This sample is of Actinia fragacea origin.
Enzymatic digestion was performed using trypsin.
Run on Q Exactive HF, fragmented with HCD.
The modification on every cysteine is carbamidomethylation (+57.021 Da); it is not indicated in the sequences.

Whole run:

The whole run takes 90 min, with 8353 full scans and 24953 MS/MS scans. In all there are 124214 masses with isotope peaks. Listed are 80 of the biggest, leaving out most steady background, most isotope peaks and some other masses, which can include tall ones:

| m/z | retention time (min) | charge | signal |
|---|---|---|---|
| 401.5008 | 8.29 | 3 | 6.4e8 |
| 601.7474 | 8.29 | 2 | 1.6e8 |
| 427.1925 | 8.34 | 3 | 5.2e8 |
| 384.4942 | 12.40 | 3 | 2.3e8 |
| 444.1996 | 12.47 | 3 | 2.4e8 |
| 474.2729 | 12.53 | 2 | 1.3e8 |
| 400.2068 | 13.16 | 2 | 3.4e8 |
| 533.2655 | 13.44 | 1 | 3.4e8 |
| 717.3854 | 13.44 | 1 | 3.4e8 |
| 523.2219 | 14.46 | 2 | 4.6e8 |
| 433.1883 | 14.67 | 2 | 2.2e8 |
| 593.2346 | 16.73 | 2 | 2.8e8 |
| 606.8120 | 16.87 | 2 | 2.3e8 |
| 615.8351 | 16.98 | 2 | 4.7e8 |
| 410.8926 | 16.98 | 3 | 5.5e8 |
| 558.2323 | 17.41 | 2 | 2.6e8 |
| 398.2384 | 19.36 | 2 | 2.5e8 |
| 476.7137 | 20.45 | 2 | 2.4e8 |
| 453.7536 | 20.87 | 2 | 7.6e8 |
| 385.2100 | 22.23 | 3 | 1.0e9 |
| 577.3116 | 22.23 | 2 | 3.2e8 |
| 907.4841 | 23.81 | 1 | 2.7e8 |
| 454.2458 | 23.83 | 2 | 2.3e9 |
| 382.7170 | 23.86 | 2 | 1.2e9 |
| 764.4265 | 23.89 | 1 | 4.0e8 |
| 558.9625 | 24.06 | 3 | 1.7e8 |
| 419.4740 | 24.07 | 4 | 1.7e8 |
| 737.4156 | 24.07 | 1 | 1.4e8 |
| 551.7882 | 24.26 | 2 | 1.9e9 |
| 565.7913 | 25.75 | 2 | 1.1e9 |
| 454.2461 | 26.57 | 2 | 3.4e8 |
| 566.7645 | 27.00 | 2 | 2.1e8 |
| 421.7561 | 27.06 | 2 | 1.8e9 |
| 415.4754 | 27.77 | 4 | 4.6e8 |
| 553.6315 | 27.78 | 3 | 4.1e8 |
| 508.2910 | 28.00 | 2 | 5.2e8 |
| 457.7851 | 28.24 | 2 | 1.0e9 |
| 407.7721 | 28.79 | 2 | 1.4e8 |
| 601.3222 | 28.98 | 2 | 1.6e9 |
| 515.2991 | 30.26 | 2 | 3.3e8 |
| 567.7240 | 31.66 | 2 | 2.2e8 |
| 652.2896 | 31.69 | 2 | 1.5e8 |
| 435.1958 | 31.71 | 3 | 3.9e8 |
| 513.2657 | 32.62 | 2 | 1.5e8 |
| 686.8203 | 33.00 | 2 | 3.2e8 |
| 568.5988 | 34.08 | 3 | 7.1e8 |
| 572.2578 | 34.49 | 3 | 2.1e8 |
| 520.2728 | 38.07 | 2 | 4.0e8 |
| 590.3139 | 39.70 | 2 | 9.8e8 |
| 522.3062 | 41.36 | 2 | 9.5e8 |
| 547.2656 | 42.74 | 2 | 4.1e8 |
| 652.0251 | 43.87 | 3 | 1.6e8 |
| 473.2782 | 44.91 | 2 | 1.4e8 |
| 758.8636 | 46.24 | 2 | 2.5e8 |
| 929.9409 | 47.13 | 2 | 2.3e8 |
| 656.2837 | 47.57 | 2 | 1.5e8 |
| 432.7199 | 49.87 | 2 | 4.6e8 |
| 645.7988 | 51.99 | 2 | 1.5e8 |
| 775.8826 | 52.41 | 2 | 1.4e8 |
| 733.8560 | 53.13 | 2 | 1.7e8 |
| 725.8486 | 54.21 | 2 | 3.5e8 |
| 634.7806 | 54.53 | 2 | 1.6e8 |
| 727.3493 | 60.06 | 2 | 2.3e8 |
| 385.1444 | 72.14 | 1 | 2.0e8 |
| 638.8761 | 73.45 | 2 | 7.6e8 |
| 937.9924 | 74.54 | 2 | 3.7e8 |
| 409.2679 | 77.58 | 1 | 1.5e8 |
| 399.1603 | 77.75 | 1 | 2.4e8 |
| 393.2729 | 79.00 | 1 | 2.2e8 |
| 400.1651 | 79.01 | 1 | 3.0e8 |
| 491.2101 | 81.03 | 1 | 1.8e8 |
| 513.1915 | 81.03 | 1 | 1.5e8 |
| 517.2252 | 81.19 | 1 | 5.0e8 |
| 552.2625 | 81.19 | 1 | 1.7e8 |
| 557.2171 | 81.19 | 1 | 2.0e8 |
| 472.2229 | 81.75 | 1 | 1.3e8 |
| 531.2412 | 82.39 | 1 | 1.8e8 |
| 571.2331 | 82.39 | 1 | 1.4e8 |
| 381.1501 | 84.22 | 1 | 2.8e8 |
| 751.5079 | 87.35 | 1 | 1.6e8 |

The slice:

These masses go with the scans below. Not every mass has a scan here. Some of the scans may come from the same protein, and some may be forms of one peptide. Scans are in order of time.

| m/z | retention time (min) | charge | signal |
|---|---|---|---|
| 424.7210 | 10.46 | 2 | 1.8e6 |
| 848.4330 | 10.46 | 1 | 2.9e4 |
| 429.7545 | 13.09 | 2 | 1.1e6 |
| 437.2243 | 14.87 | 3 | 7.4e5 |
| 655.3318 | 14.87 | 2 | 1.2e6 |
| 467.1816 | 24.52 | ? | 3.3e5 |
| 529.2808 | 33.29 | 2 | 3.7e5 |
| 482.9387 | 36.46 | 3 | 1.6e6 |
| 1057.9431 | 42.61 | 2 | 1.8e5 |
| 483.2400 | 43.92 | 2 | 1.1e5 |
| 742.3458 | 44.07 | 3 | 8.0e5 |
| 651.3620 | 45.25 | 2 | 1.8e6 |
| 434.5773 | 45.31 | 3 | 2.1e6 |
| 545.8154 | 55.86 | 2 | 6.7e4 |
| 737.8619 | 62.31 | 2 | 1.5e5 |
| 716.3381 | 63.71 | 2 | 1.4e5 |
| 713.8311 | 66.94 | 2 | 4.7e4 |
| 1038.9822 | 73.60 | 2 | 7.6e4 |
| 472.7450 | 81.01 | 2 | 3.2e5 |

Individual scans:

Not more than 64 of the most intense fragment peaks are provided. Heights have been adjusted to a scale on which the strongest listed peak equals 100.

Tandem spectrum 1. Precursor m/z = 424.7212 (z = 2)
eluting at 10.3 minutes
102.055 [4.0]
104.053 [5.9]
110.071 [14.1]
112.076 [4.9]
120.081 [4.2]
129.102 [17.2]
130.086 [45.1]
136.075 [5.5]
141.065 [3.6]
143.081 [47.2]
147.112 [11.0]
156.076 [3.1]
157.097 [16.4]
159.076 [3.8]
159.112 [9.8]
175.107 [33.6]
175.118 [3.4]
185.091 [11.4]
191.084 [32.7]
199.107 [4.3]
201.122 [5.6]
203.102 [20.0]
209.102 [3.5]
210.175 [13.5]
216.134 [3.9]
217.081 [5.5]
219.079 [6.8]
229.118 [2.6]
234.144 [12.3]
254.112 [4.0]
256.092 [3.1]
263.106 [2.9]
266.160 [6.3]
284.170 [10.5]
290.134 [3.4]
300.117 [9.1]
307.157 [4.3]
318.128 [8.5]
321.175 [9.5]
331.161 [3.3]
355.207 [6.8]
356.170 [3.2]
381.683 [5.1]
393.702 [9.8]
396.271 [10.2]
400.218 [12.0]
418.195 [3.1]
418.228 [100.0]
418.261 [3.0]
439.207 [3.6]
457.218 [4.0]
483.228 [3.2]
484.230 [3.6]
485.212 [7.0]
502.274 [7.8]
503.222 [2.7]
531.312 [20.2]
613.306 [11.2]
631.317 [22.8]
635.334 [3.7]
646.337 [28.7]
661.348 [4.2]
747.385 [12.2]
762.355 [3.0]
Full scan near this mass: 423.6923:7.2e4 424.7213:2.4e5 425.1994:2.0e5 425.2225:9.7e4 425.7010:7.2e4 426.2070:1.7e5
Suggested sequence: TTDIPSSK, confident
From: Death-associated protein kinase 3-like (LOC116288077, A0A6P8H5A6, Actinia tenebrosa)
Peaks accounted for: 129.102 [y1-H2O] | 130.086 [y1-NH3] | 147.112 [y1] | 175.107 [a2] | 185.091 [b2-H2O] | 201.122 [int(DI-CO)] | 203.102 [b2] | 216.134 [y2-H2O] | 217.081 [int(TD)] | 229.118 [int(DI)] | 234.144 [y2] | 266.160 [y5^2] | 290.134 [a3] | 300.117 [b3-H2O] | 318.128 [b3] | 321.175 [y3] | 400.218 [y4-H2O] | 418.228 [y4] | 531.312 [y5] | 646.337 [y6] | 747.385 [y7]

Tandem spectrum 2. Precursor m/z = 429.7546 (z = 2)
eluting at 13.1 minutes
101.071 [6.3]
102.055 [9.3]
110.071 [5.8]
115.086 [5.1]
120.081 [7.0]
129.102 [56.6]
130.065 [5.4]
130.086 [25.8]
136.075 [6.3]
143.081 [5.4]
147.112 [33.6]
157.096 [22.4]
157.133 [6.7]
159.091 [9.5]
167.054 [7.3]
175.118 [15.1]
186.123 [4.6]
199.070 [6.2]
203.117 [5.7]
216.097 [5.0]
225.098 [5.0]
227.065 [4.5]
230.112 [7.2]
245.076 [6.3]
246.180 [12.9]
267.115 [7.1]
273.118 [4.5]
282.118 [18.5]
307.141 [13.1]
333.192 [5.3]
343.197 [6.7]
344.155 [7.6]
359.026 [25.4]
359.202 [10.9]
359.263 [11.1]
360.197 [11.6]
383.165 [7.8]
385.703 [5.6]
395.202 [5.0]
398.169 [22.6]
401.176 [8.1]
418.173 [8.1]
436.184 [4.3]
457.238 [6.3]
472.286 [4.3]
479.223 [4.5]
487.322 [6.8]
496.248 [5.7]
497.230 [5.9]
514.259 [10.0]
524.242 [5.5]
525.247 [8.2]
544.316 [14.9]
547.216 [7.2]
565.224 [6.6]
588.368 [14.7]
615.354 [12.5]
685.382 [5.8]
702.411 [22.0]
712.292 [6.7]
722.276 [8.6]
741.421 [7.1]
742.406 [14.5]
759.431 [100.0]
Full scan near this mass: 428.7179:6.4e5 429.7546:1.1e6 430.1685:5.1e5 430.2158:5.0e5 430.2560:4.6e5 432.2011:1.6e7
Suggested sequence: VGNTQIVK, confident
From: Mucin-5AC-like (LOC116293413, A0A6P8HLS4, Actinia tenebrosa)
Peaks accounted for: 101.071 [imm(Q)] | 129.102 [a2] | 130.086 [y1-NH3] | 147.112 [y1] | 157.096 [b2] | 216.097 [int(NT)] | 230.112 [int(TQ)] | 246.180 [y2] | 273.118 [int(GNT)] | 343.197 [y6-NH3^2] | 344.155 [int(NTQ)] | 359.263 [y3] | 401.176 [int(GNTQ)] | 457.238 [int(NTQI)] | 487.322 [y4] | 588.368 [y5] | 685.382 [y6-NH3] | 702.411 [y6] | 741.421 [y7-H2O] | 742.406 [y7-NH3] | 759.431 [y7]

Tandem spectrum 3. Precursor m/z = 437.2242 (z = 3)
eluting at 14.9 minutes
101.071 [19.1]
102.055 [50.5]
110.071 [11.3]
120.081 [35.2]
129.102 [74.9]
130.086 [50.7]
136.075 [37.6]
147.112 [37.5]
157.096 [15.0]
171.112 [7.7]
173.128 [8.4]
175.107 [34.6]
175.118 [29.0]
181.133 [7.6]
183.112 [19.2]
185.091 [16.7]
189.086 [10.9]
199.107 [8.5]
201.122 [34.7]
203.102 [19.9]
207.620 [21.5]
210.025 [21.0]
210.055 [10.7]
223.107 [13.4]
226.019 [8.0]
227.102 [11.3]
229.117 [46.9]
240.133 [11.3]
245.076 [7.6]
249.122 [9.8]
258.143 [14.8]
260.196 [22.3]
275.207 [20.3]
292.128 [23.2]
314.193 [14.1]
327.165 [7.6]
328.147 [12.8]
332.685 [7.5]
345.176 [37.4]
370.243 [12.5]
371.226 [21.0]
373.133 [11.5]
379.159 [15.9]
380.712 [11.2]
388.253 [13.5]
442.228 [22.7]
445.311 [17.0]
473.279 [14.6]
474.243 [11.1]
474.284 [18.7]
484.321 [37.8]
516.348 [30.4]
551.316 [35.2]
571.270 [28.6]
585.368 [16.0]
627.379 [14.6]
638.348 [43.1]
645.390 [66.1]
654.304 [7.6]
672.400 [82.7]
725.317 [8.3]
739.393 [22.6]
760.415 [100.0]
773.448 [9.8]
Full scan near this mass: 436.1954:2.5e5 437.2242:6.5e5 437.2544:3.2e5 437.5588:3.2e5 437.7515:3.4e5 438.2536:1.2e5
Suggested sequence: KESPETSYQIK, confident
From: Death-associated protein kinase 3-like (LOC116288077, A0A6P8H5A6, Actinia tenebrosa)
Peaks accounted for: 101.071 [imm(Q)] | 102.055 [imm(E)] | 129.102 [y1-H2O] | 130.086 [y1-NH3] | 136.075 [imm(Y)] | 147.112 [y1] | 240.133 [b2-H2O] | 258.143 [b2] | 260.196 [y2] | 327.165 [b3-H2O] | 328.147 [b3-NH3] | 345.176 [b3] | 370.243 [y3-H2O] | 371.226 [y3-NH3] | 379.159 [int(SYQ)] | 388.253 [y3] | 442.228 [b4] | 474.243 [y8-H2O^2] | 551.316 [y4] | 571.270 [b5] | 638.348 [y5] | 654.304 [b6-H2O] | 739.393 [y6]

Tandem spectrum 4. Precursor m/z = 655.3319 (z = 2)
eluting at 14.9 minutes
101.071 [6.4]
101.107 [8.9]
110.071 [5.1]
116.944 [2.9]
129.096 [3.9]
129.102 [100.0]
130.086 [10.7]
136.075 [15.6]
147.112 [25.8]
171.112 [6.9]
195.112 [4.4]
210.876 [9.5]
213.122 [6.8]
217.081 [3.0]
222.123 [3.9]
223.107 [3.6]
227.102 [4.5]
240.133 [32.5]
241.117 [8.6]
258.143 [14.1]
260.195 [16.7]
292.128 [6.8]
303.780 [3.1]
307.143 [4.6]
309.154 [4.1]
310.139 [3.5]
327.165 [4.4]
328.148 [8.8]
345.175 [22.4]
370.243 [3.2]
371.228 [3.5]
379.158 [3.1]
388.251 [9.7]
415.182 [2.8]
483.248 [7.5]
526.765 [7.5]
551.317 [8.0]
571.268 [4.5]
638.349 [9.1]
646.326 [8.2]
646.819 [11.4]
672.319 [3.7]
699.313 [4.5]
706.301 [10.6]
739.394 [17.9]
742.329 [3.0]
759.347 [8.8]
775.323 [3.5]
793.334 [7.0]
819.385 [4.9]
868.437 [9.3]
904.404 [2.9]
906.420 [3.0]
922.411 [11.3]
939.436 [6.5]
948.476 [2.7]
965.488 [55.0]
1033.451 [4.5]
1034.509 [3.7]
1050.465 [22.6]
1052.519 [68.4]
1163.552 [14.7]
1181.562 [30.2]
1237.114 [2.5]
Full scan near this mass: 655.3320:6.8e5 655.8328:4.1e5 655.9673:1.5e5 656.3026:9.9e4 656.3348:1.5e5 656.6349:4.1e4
Same neutral mass as scan 3, in a different charge state and at about the same time. Shared peaks include that scan's b3, b5, y1, y2, y3, y4, y5 and y6.
Suggested sequence: KESPETSYQIK, confident
From: Death-associated protein kinase 3-like (LOC116288077, A0A6P8H5A6, Actinia tenebrosa)
Peaks accounted for: 101.071 [imm(Q)] | 101.107 [a1] | 129.102 [y1-H2O] | 130.086 [y1-NH3] | 136.075 [imm(Y)] | 147.112 [y1] | 217.081 [int(ES)] | 227.102 [int(PE)] | 240.133 [b2-H2O] | 241.117 [b2-NH3] | 258.143 [b2] | 260.195 [y2] | 292.128 [int(YQ)] | 327.165 [b3-H2O] | 328.148 [b3-NH3] | 345.175 [b3] | 370.243 [y3-H2O] | 371.228 [y3-NH3] | 379.158 [int(SYQ)] | 388.251 [y3] | 415.182 [int(SPET)] | 483.248 [y8^2] | 526.765 [y9^2] | 551.317 [y4] | 571.268 [b5] | 638.349 [y5] | 646.326 [p-H2O^2] | 646.819 [p-NH3^2] | 672.319 [b6] | 706.301 [int(PETSYQ)] | 739.394 [y6] | 759.347 [b7] | 868.437 [y7] | 904.404 [b8-H2O] | 922.411 [b8] | 965.488 [y8] | 1033.451 [b9-NH3] | 1034.509 [y9-H2O] | 1050.465 [b9] | 1052.519 [y9] | 1163.552 [b10] | 1181.562 [y10]

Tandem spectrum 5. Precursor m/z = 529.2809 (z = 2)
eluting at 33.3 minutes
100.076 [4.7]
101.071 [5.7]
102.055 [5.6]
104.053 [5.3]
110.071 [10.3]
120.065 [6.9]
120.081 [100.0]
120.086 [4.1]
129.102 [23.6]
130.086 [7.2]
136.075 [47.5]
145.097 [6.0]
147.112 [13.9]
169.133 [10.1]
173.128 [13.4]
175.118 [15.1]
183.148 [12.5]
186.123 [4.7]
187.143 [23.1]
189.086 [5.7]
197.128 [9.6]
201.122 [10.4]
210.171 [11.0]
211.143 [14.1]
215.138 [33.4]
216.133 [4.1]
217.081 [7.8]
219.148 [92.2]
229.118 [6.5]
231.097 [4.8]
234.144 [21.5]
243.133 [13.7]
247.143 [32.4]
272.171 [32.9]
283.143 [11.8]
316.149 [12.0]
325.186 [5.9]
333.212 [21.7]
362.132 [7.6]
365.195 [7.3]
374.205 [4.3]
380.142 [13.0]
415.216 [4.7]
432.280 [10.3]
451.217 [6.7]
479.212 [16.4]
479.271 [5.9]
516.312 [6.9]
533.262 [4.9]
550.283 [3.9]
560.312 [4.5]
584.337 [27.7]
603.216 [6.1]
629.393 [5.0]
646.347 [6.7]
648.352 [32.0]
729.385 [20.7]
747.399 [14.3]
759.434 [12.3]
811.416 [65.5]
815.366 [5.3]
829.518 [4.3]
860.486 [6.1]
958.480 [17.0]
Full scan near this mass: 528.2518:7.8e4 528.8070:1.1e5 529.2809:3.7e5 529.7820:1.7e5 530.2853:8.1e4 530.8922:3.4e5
Suggested sequence: VFYSEVVSK, confident
From: Proliferation-associated protein 2G4-like (LOC116288113, A0A6P8HDR9, Actinia tenebrosa)
Peaks accounted for: 102.055 [imm(E)] | 120.081 [imm(F)] | 129.102 [y1-H2O] | 130.086 [y1-NH3] | 136.075 [imm(Y)] | 147.112 [y1] | 189.086 [int(SE-CO)] | 201.122 [int(EV-CO)] | 216.133 [y2-H2O] | 217.081 [int(SE)] | 219.148 [a2] | 229.118 [int(EV)] | 234.144 [y2] | 247.143 [b2] | 316.149 [int(SEV)] | 333.212 [y3] | 362.132 [int(YSE-H2O)] | 380.142 [int(YSE)] | 415.216 [int(SEVV)] | 432.280 [y4] | 479.212 [int(YSEV)] | 648.352 [y6] | 811.416 [y7] | 958.480 [y8]

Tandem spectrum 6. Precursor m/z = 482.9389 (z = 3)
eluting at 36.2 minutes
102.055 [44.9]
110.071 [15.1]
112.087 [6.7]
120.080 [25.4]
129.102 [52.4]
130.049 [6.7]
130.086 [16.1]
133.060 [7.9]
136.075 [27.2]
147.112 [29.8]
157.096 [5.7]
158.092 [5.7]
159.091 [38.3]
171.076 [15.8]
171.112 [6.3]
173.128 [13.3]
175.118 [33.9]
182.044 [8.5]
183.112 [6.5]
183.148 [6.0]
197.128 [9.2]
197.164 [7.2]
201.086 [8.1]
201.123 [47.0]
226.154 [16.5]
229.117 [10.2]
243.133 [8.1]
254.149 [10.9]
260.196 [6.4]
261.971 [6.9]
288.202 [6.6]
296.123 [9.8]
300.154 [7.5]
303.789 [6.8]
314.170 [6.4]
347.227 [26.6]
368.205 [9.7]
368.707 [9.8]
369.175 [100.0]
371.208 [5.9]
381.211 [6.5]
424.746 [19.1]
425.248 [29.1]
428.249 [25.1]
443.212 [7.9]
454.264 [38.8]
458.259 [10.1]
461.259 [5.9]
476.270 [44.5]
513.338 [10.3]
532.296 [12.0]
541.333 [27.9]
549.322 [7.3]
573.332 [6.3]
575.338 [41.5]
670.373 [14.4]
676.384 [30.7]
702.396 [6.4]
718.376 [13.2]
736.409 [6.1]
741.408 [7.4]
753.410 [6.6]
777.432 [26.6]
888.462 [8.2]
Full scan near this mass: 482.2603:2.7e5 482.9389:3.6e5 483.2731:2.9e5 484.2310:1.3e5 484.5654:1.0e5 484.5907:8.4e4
Suggested sequence: TVVQLEASEKKSK, likely
From: Golgin subfamily B member 1-like (LOC116305709, A0A6P8J023, Actinia tenebrosa), if the peptide is right
Peaks accounted for: 102.055 [imm(E)] | 129.102 [y1-H2O] | 130.086 [y1-NH3] | 147.112 [y1] | 173.128 [a2] | 183.112 [b2-H2O] | 201.123 [b2] | 314.170 [int(LEA)] | 428.249 [b4] | 513.338 [a5] | 541.333 [b5] | 670.373 [b6] | 741.408 [b7]

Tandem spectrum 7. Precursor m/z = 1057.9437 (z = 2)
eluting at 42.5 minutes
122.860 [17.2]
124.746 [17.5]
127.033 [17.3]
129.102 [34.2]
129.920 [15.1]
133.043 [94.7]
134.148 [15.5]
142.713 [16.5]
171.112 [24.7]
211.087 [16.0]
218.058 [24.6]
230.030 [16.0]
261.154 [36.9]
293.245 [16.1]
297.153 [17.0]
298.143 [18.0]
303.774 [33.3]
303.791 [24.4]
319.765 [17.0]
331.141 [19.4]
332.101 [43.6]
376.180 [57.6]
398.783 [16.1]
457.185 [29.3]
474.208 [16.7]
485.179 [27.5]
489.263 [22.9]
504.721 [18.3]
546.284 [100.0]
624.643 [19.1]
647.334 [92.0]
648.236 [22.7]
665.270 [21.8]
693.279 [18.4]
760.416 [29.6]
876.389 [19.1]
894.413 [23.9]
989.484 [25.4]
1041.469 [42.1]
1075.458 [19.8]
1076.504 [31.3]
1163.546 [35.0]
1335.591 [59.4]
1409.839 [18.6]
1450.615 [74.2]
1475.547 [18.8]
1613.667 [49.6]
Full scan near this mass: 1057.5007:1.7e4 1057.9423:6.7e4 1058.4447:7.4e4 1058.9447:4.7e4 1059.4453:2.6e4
Suggested sequence: GLCGNYDGDSSNDLTGLDNK, confident
From: Mucin-5AC-like (LOC116293413, A0A6P8HLS4, Actinia tenebrosa)
Peaks accounted for: 129.102 [y1-H2O] | 133.043 [imm(C(cam))] | 171.112 [b2] | 218.058 [int(CG)] | 261.154 [y2] | 331.141 [b3] | 332.101 [int(CGN)] | 376.180 [y3] | 485.179 [b5-NH3] | 489.263 [y4] | 546.284 [y5] | 647.334 [y6] | 648.236 [b6-NH3] | 665.270 [b6] | 760.416 [y7] | 989.484 [y9] | 1076.504 [y10] | 1163.546 [y11] | 1335.591 [y13] | 1450.615 [y14] | 1613.667 [y15]

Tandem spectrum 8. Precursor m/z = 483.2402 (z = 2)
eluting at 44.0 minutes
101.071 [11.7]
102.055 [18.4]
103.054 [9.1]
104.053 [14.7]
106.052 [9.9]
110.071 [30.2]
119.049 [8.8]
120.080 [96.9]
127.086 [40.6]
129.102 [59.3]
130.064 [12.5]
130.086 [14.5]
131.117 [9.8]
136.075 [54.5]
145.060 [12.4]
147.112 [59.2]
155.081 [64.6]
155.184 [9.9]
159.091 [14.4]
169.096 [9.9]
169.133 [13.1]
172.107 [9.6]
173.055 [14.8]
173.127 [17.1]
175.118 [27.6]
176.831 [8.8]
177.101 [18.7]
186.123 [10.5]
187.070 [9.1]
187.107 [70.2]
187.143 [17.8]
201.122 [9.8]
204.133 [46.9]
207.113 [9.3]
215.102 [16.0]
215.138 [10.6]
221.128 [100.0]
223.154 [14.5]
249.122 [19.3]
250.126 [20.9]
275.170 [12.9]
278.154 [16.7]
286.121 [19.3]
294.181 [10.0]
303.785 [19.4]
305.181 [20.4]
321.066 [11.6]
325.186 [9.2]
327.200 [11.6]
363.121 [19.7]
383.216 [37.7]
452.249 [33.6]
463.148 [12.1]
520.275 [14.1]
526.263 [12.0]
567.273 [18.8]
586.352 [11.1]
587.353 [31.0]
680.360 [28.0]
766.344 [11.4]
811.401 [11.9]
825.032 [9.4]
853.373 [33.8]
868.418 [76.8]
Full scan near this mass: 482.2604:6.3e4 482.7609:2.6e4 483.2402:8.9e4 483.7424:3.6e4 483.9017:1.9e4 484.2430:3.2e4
Suggested sequence: PGMIDFTGK, confident
From: Acyl-CoA-binding protein-like (LOC116298362, A0A6P8I5E6, Actinia tenebrosa)
Peaks accounted for: 104.053 [imm(M)] | 120.080 [imm(F)] | 127.086 [a2] | 129.102 [y1-H2O] | 130.086 [y1-NH3] | 147.112 [y1] | 155.081 [b2] | 186.123 [y2-H2O] | 187.107 [y2-NH3] | 204.133 [y2] | 221.128 [int(FT-CO)] | 249.122 [int(FT)] | 286.121 [b3] | 305.181 [y3] | 452.249 [y4] | 567.273 [y5] | 680.360 [y6] | 811.401 [y7] | 868.418 [y8]

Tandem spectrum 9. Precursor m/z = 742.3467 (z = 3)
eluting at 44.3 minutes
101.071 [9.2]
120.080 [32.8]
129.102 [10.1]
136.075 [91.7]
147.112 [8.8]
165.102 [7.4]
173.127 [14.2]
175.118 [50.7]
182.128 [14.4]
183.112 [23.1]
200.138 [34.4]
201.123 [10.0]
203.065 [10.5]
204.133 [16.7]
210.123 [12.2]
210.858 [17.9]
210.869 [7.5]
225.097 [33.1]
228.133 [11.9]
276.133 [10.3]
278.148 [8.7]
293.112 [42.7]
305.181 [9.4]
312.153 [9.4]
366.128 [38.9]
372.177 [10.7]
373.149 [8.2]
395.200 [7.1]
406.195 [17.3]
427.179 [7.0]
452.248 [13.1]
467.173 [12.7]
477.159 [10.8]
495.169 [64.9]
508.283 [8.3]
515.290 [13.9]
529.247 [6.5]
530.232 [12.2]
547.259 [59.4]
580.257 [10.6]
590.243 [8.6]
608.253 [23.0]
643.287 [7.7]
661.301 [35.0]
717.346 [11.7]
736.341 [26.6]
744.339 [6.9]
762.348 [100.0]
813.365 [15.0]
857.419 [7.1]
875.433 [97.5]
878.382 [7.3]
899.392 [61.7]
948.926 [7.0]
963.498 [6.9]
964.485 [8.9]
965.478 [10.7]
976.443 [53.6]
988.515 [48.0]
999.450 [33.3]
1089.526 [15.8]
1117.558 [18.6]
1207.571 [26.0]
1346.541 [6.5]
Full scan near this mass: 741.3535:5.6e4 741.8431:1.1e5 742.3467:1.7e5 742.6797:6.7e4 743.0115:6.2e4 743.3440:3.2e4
Relative to scan 8, this peptide measures about 1259.55 Da heavier. Shared peaks include scan 8's y1, y2, y3 and y4.
Suggested sequence: QVTVGDCNTERPGMIDFTGK, probable
From: Acyl-CoA-binding protein-like (LOC116298362, A0A6P8I5E6, Actinia tenebrosa)
Peaks accounted for: 101.071 [a1] | 120.080 [imm(F)] | 129.102 [y1-H2O] | 147.112 [y1] | 200.138 [a2] | 204.133 [y2] | 210.123 [b2-H2O] | 228.133 [b2] | 305.181 [y3] | 312.153 [b3-NH3] | 452.248 [y4] | 661.301 [int(PGMIDF)] | 736.341 [p-H2O^3] | 813.365 [y14^2] | 878.382 [b16-H2O^2] | 899.392 [y16^2] | 948.926 [y17^2] | 965.478 [y9] | 999.450 [y18^2]

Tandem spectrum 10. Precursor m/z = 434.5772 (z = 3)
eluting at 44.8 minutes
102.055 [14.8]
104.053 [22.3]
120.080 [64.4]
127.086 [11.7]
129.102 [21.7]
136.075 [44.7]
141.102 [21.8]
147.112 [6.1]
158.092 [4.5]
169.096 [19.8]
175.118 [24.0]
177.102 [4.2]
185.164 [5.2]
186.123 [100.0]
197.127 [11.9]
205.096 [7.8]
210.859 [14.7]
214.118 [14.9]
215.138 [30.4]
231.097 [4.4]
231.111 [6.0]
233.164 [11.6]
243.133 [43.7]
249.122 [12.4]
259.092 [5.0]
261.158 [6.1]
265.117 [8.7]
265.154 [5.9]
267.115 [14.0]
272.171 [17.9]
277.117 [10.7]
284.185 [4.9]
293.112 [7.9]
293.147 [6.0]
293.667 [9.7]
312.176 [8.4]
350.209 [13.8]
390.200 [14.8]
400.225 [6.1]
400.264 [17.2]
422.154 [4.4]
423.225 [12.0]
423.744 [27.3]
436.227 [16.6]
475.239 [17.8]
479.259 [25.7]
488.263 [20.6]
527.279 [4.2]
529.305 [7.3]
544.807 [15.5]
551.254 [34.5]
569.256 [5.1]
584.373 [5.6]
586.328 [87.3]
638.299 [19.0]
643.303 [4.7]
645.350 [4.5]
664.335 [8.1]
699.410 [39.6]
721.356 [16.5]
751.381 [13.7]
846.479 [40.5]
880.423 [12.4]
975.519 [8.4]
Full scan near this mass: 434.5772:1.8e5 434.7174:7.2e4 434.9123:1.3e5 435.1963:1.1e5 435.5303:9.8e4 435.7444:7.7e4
Suggested sequence: NVLEFLGEKPR, confident
From: Death-associated protein kinase 3-like (LOC116288077, A0A6P8H5A6, Actinia tenebrosa)
Peaks accounted for: 102.055 [imm(E)] | 120.080 [imm(F)] | 158.092 [y1-NH3] | 175.118 [y1] | 186.123 [a2] | 214.118 [b2] | 215.138 [int(LE-CO)] | 233.164 [int(FL-CO)] | 243.133 [int(LE)] | 249.122 [int(EF-CO)] | 261.158 [int(FL)] | 265.154 [y4^2] | 272.171 [y2] | 277.117 [int(EF)] | 293.667 [y5^2] | 350.209 [y6^2] | 390.200 [int(LEF)] | 400.264 [y3] | 423.744 [y7^2] | 479.259 [y8-H2O^2] | 488.263 [y8^2] | 529.305 [y4] | 544.807 [y9^2] | 586.328 [y5] | 699.410 [y6] | 846.479 [y7] | 975.519 [y8]

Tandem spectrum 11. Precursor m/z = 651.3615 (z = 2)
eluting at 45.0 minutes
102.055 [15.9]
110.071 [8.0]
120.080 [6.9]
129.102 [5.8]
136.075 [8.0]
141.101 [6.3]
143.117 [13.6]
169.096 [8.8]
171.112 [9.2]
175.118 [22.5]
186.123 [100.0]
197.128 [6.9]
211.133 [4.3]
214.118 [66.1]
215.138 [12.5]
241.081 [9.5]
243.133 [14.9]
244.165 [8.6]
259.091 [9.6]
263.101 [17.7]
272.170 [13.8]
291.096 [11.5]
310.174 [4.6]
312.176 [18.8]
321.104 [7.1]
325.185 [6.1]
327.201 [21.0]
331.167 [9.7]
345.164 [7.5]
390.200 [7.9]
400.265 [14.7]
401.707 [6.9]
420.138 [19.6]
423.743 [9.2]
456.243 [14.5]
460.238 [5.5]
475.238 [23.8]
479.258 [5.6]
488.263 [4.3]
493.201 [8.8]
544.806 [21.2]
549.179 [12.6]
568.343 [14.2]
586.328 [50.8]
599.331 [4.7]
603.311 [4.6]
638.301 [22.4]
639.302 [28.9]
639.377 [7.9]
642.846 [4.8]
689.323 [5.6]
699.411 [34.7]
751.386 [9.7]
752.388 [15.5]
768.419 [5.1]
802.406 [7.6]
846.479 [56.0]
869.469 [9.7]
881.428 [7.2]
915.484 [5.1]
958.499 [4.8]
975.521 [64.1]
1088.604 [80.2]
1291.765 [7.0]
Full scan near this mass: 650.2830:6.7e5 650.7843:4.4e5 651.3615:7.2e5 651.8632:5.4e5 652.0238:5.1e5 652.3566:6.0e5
The same neutral mass as scan 10, at another charge and at about the same time. The peaks in common include scan 10's y3, y5, y6, y7, y7^2, y8, y8^2 and y9^2.
Suggested sequence: NVLEFLGEKPR, confident
From: Death-associated protein kinase 3-like (LOC116288077, A0A6P8H5A6, Actinia tenebrosa)
Peaks accounted for: 102.055 [imm(E)] | 120.080 [imm(F)] | 175.118 [y1] | 186.123 [a2] | 214.118 [b2] | 215.138 [int(LE-CO)] | 243.133 [int(LE)] | 272.170 [y2] | 310.174 [b3-NH3] | 327.201 [b3] | 390.200 [int(LEF)] | 400.265 [y3] | 423.743 [y7^2] | 456.243 [b4] | 479.258 [y8-H2O^2] | 488.263 [y8^2] | 544.806 [y9^2] | 586.328 [y5] | 603.311 [b5] | 642.846 [p-NH3^2] | 699.411 [y6] | 846.479 [y7] | 958.499 [y8-NH3] | 975.521 [y8] | 1088.604 [y9]
Likely also present: VAPEEHPVLLTEAPLNPK, 3+, precursor 652.02. Ions: 171.112 [b2] | 244.165 [y2] | 568.343 [y5] | 639.377 [y6] | 768.419 [y7] | 869.469 [y8]

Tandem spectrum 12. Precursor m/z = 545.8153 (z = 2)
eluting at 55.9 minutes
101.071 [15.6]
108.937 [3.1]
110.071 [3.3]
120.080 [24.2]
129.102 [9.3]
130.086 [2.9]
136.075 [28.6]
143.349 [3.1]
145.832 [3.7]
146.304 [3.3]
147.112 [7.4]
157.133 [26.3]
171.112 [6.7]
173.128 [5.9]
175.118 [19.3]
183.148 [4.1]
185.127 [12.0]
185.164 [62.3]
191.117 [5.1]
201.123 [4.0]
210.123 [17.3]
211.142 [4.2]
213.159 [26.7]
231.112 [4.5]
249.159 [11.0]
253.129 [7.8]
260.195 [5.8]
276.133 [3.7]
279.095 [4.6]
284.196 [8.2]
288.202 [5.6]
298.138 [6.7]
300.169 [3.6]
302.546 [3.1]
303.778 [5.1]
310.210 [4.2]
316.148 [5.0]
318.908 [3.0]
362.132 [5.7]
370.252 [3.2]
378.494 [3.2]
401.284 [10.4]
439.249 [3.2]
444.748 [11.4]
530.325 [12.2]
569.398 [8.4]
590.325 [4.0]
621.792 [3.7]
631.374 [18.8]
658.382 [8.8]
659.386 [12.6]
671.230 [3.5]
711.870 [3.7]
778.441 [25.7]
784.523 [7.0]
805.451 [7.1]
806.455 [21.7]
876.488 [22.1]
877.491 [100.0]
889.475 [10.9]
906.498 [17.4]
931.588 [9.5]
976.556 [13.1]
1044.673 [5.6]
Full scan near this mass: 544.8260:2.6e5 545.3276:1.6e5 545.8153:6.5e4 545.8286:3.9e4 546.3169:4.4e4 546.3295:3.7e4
Suggested sequence: ALQFTELIR, confident
From: VPS35 endosomal protein sorting factor-like isoform X1 (LOC116291162, A0A6P8HEJ2, Actinia tenebrosa)
Peaks accounted for: 101.071 [imm(Q)] | 120.080 [imm(F)] | 157.133 [a2] | 175.118 [y1] | 185.127 [b2] | 288.202 [y2] | 401.284 [y3] | 444.748 [y7-H2O^2] | 530.325 [y4] | 631.374 [y5] | 778.441 [y6] | 889.475 [y7-NH3] | 906.498 [y7]

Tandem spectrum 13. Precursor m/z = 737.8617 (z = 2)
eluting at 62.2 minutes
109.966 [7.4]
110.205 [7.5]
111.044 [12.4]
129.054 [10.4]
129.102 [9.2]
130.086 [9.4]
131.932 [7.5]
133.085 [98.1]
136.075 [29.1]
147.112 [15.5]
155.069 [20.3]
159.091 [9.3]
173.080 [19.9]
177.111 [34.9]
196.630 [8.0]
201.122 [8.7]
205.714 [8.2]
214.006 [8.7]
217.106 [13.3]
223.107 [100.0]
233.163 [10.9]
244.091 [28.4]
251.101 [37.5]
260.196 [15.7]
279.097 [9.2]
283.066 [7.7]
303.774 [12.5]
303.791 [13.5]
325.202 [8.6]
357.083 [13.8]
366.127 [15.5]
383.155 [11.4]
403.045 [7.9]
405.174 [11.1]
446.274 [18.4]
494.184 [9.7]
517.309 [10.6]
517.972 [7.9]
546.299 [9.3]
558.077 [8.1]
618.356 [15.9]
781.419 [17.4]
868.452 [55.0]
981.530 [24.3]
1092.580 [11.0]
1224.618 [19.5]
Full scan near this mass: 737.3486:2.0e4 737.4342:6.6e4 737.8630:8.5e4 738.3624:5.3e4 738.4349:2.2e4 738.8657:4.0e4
Suggested sequence: SYDQLSYTAWLK, confident
From: Deleted in malignant brain tumors 1 protein-like isoform X1 (LOC116301326, A0A6P8IHM4, Actinia tenebrosa)
Peaks accounted for: 129.102 [y1-H2O] | 130.086 [y1-NH3] | 136.075 [imm(Y)] | 147.112 [y1] | 159.091 [imm(W)] | 201.122 [int(LS)] | 223.107 [a2] | 244.091 [int(DQ)] | 251.101 [b2] | 260.196 [y2] | 279.097 [int(YD)] | 366.127 [b3] | 446.274 [y3] | 494.184 [b4] | 517.309 [y4] | 546.299 [y9-H2O^2] | 618.356 [y5] | 781.419 [y6] | 868.452 [y7] | 981.530 [y8] | 1224.618 [y10]

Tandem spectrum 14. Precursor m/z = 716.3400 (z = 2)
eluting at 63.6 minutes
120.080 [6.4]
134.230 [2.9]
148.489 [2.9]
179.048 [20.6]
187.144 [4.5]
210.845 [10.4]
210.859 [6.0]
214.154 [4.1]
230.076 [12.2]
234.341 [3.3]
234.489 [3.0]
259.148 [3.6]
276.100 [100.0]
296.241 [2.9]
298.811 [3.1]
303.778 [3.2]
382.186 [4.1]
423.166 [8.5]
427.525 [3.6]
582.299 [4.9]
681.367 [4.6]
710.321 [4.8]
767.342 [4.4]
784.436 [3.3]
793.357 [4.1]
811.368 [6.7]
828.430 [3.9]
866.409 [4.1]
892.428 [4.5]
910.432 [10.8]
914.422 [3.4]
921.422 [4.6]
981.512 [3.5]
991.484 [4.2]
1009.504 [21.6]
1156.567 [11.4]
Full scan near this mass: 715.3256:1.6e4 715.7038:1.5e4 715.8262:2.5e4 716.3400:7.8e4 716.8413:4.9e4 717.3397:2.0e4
Suggested sequence: DNVPFHTVVFPC, confident
From: Methionine--tRNA ligase, cytoplasmic (LOC116307821, A0A6P8J327, Actinia tenebrosa)
Peaks accounted for: 120.080 [imm(F)] | 179.048 [y1] | 230.076 [b2] | 276.100 [y2] | 382.186 [int(PFH)] | 423.166 [y3] | 582.299 [int(PFHTV)] | 681.367 [int(PFHTVV)] | 710.321 [b6] | 793.357 [b7-H2O] | 811.368 [b7] | 892.428 [b8-H2O] | 910.432 [b8] | 981.512 [a9] | 991.484 [b9-H2O] | 1009.504 [b9] | 1156.567 [b10]

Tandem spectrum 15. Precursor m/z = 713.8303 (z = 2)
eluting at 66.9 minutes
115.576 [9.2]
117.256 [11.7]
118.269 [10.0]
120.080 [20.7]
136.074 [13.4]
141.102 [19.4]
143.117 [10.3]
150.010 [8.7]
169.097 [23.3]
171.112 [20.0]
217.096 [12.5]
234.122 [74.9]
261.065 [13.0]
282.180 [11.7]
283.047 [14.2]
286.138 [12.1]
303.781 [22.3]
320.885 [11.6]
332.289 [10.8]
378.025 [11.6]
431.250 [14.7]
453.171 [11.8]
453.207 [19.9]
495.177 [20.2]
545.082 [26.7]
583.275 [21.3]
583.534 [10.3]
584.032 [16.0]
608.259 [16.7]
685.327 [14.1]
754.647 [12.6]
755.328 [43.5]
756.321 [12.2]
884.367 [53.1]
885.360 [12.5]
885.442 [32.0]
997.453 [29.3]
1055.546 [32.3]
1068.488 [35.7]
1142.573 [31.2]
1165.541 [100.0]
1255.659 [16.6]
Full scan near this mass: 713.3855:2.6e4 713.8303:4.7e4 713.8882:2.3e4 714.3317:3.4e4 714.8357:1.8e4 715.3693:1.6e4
Suggested sequence: NFPALEFICCR, confident
From: Uncharacterized methyltransferase C25B8.09-like (LOC116307930, A0A6P8J3D6, Actinia tenebrosa)
Peaks accounted for: 120.080 [imm(F)] | 141.102 [int(PA-CO)] | 169.097 [int(PA)] | 234.122 [a2] | 282.180 [int(PAL)] | 495.177 [y3] | 583.275 [y9^2] | 608.259 [y4] | 755.328 [y5] | 884.367 [y6] | 997.453 [y7] | 1068.488 [y8] | 1165.541 [y9]
Likely also present: VALSGLTVAEYFR, 2+, precursor 713.39. Ions: 171.112 [b2] | 685.327 [y5] | 885.442 [y7] | 1055.546 [y9] | 1142.573 [y10] | 1255.659 [y11]

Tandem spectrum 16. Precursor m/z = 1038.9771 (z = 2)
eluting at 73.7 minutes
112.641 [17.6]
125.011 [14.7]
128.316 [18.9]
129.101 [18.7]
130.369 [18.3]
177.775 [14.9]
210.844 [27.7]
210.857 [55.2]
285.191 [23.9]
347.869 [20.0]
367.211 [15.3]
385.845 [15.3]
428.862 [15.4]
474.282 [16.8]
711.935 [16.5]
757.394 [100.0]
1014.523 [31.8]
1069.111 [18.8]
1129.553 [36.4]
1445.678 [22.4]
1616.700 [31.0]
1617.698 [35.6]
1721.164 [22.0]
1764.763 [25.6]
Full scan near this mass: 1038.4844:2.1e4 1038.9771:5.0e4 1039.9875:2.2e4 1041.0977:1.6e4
Suggested sequence: GVGVFGDDAEDSGIPADIWR as its M+1 isotope, probable
From: Methionine--tRNA ligase, cytoplasmic (LOC116307821, A0A6P8J327, Actinia tenebrosa)
Peaks accounted for: 129.101 [a2] | 474.282 [y3] | 757.394 [y6] | 1014.523 [y9] | 1129.553 [y10] | 1616.700 [y15] | 1617.698 [y15 isotope]

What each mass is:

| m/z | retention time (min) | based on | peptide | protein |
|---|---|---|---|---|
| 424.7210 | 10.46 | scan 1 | TTDIPSSK | Death-associated protein kinase 3-like (A0A6P8H5A6) |
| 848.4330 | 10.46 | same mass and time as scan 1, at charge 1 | TTDIPSSK | Death-associated protein kinase 3-like (A0A6P8H5A6) |
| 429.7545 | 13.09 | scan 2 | VGNTQIVK | Mucin-5AC-like (A0A6P8HLS4) |
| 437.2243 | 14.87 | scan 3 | KESPETSYQIK | Death-associated protein kinase 3-like (A0A6P8H5A6) |
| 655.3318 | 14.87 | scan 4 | KESPETSYQIK | Death-associated protein kinase 3-like (A0A6P8H5A6) |
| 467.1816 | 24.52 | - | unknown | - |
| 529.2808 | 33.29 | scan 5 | VFYSEVVSK | Proliferation-associated protein 2G4-like (A0A6P8HDR9) |
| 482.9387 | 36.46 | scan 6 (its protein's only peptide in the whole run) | TVVQLEASEKKSK (uncertain) | Golgin subfamily B member 1-like (A0A6P8J023), if the peptide is right (rests on one peptide) |
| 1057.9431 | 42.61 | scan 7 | GLCGNYDGDSSNDLTGLDNK | Mucin-5AC-like (A0A6P8HLS4) |
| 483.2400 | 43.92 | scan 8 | PGMIDFTGK | Acyl-CoA-binding protein-like (A0A6P8I5E6) |
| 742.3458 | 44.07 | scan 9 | QVTVGDCNTERPGMIDFTGK | Acyl-CoA-binding protein-like (A0A6P8I5E6) |
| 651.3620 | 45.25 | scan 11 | NVLEFLGEKPR | Death-associated protein kinase 3-like (A0A6P8H5A6) |
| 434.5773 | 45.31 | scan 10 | NVLEFLGEKPR | Death-associated protein kinase 3-like (A0A6P8H5A6) |
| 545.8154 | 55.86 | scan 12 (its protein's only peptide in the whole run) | ALQFTELIR | VPS35 endosomal protein sorting factor-like isoform X1 (A0A6P8HEJ2) (rests on one peptide) |
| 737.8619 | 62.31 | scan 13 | SYDQLSYTAWLK | Deleted in malignant brain tumors 1 protein-like isoform X1 (A0A6P8IHM4) |
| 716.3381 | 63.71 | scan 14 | DNVPFHTVVFPC | Methionine--tRNA ligase, cytoplasmic (A0A6P8J327) |
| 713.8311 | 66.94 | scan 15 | NFPALEFICCR | Uncharacterized methyltransferase C25B8.09-like (A0A6P8J3D6) |
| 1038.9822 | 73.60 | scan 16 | GVGVFGDDAEDSGIPADIWR as its M+1 isotope | Methionine--tRNA ligase, cytoplasmic (A0A6P8J327) |
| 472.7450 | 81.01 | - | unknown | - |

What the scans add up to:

- Scans 1, 3, 4, 10 and 11: 3 peptides of Death-associated protein kinase 3-like (LOC116288077, A0A6P8H5A6, Actinia tenebrosa). These scans cover residues 18-28, 105-115 and 287-294 of its 333 residues.
- Scans 2 and 7: 2 peptides of Mucin-5AC-like (LOC116293413, A0A6P8HLS4, Actinia tenebrosa). These scans cover residues 615-622 and 685-704 of its 1848 residues.
- Scans 8 and 9: 2 peptides of Acyl-CoA-binding protein-like (LOC116298362, A0A6P8I5E6, Actinia tenebrosa). These scans cover residues 33-52 of its 87 residues.
- Scans 14 and 16: 2 peptides of Methionine--tRNA ligase, cytoplasmic (LOC116307821, A0A6P8J327, Actinia tenebrosa). These scans cover residues 602-613 and 646-665 of its 890 residues.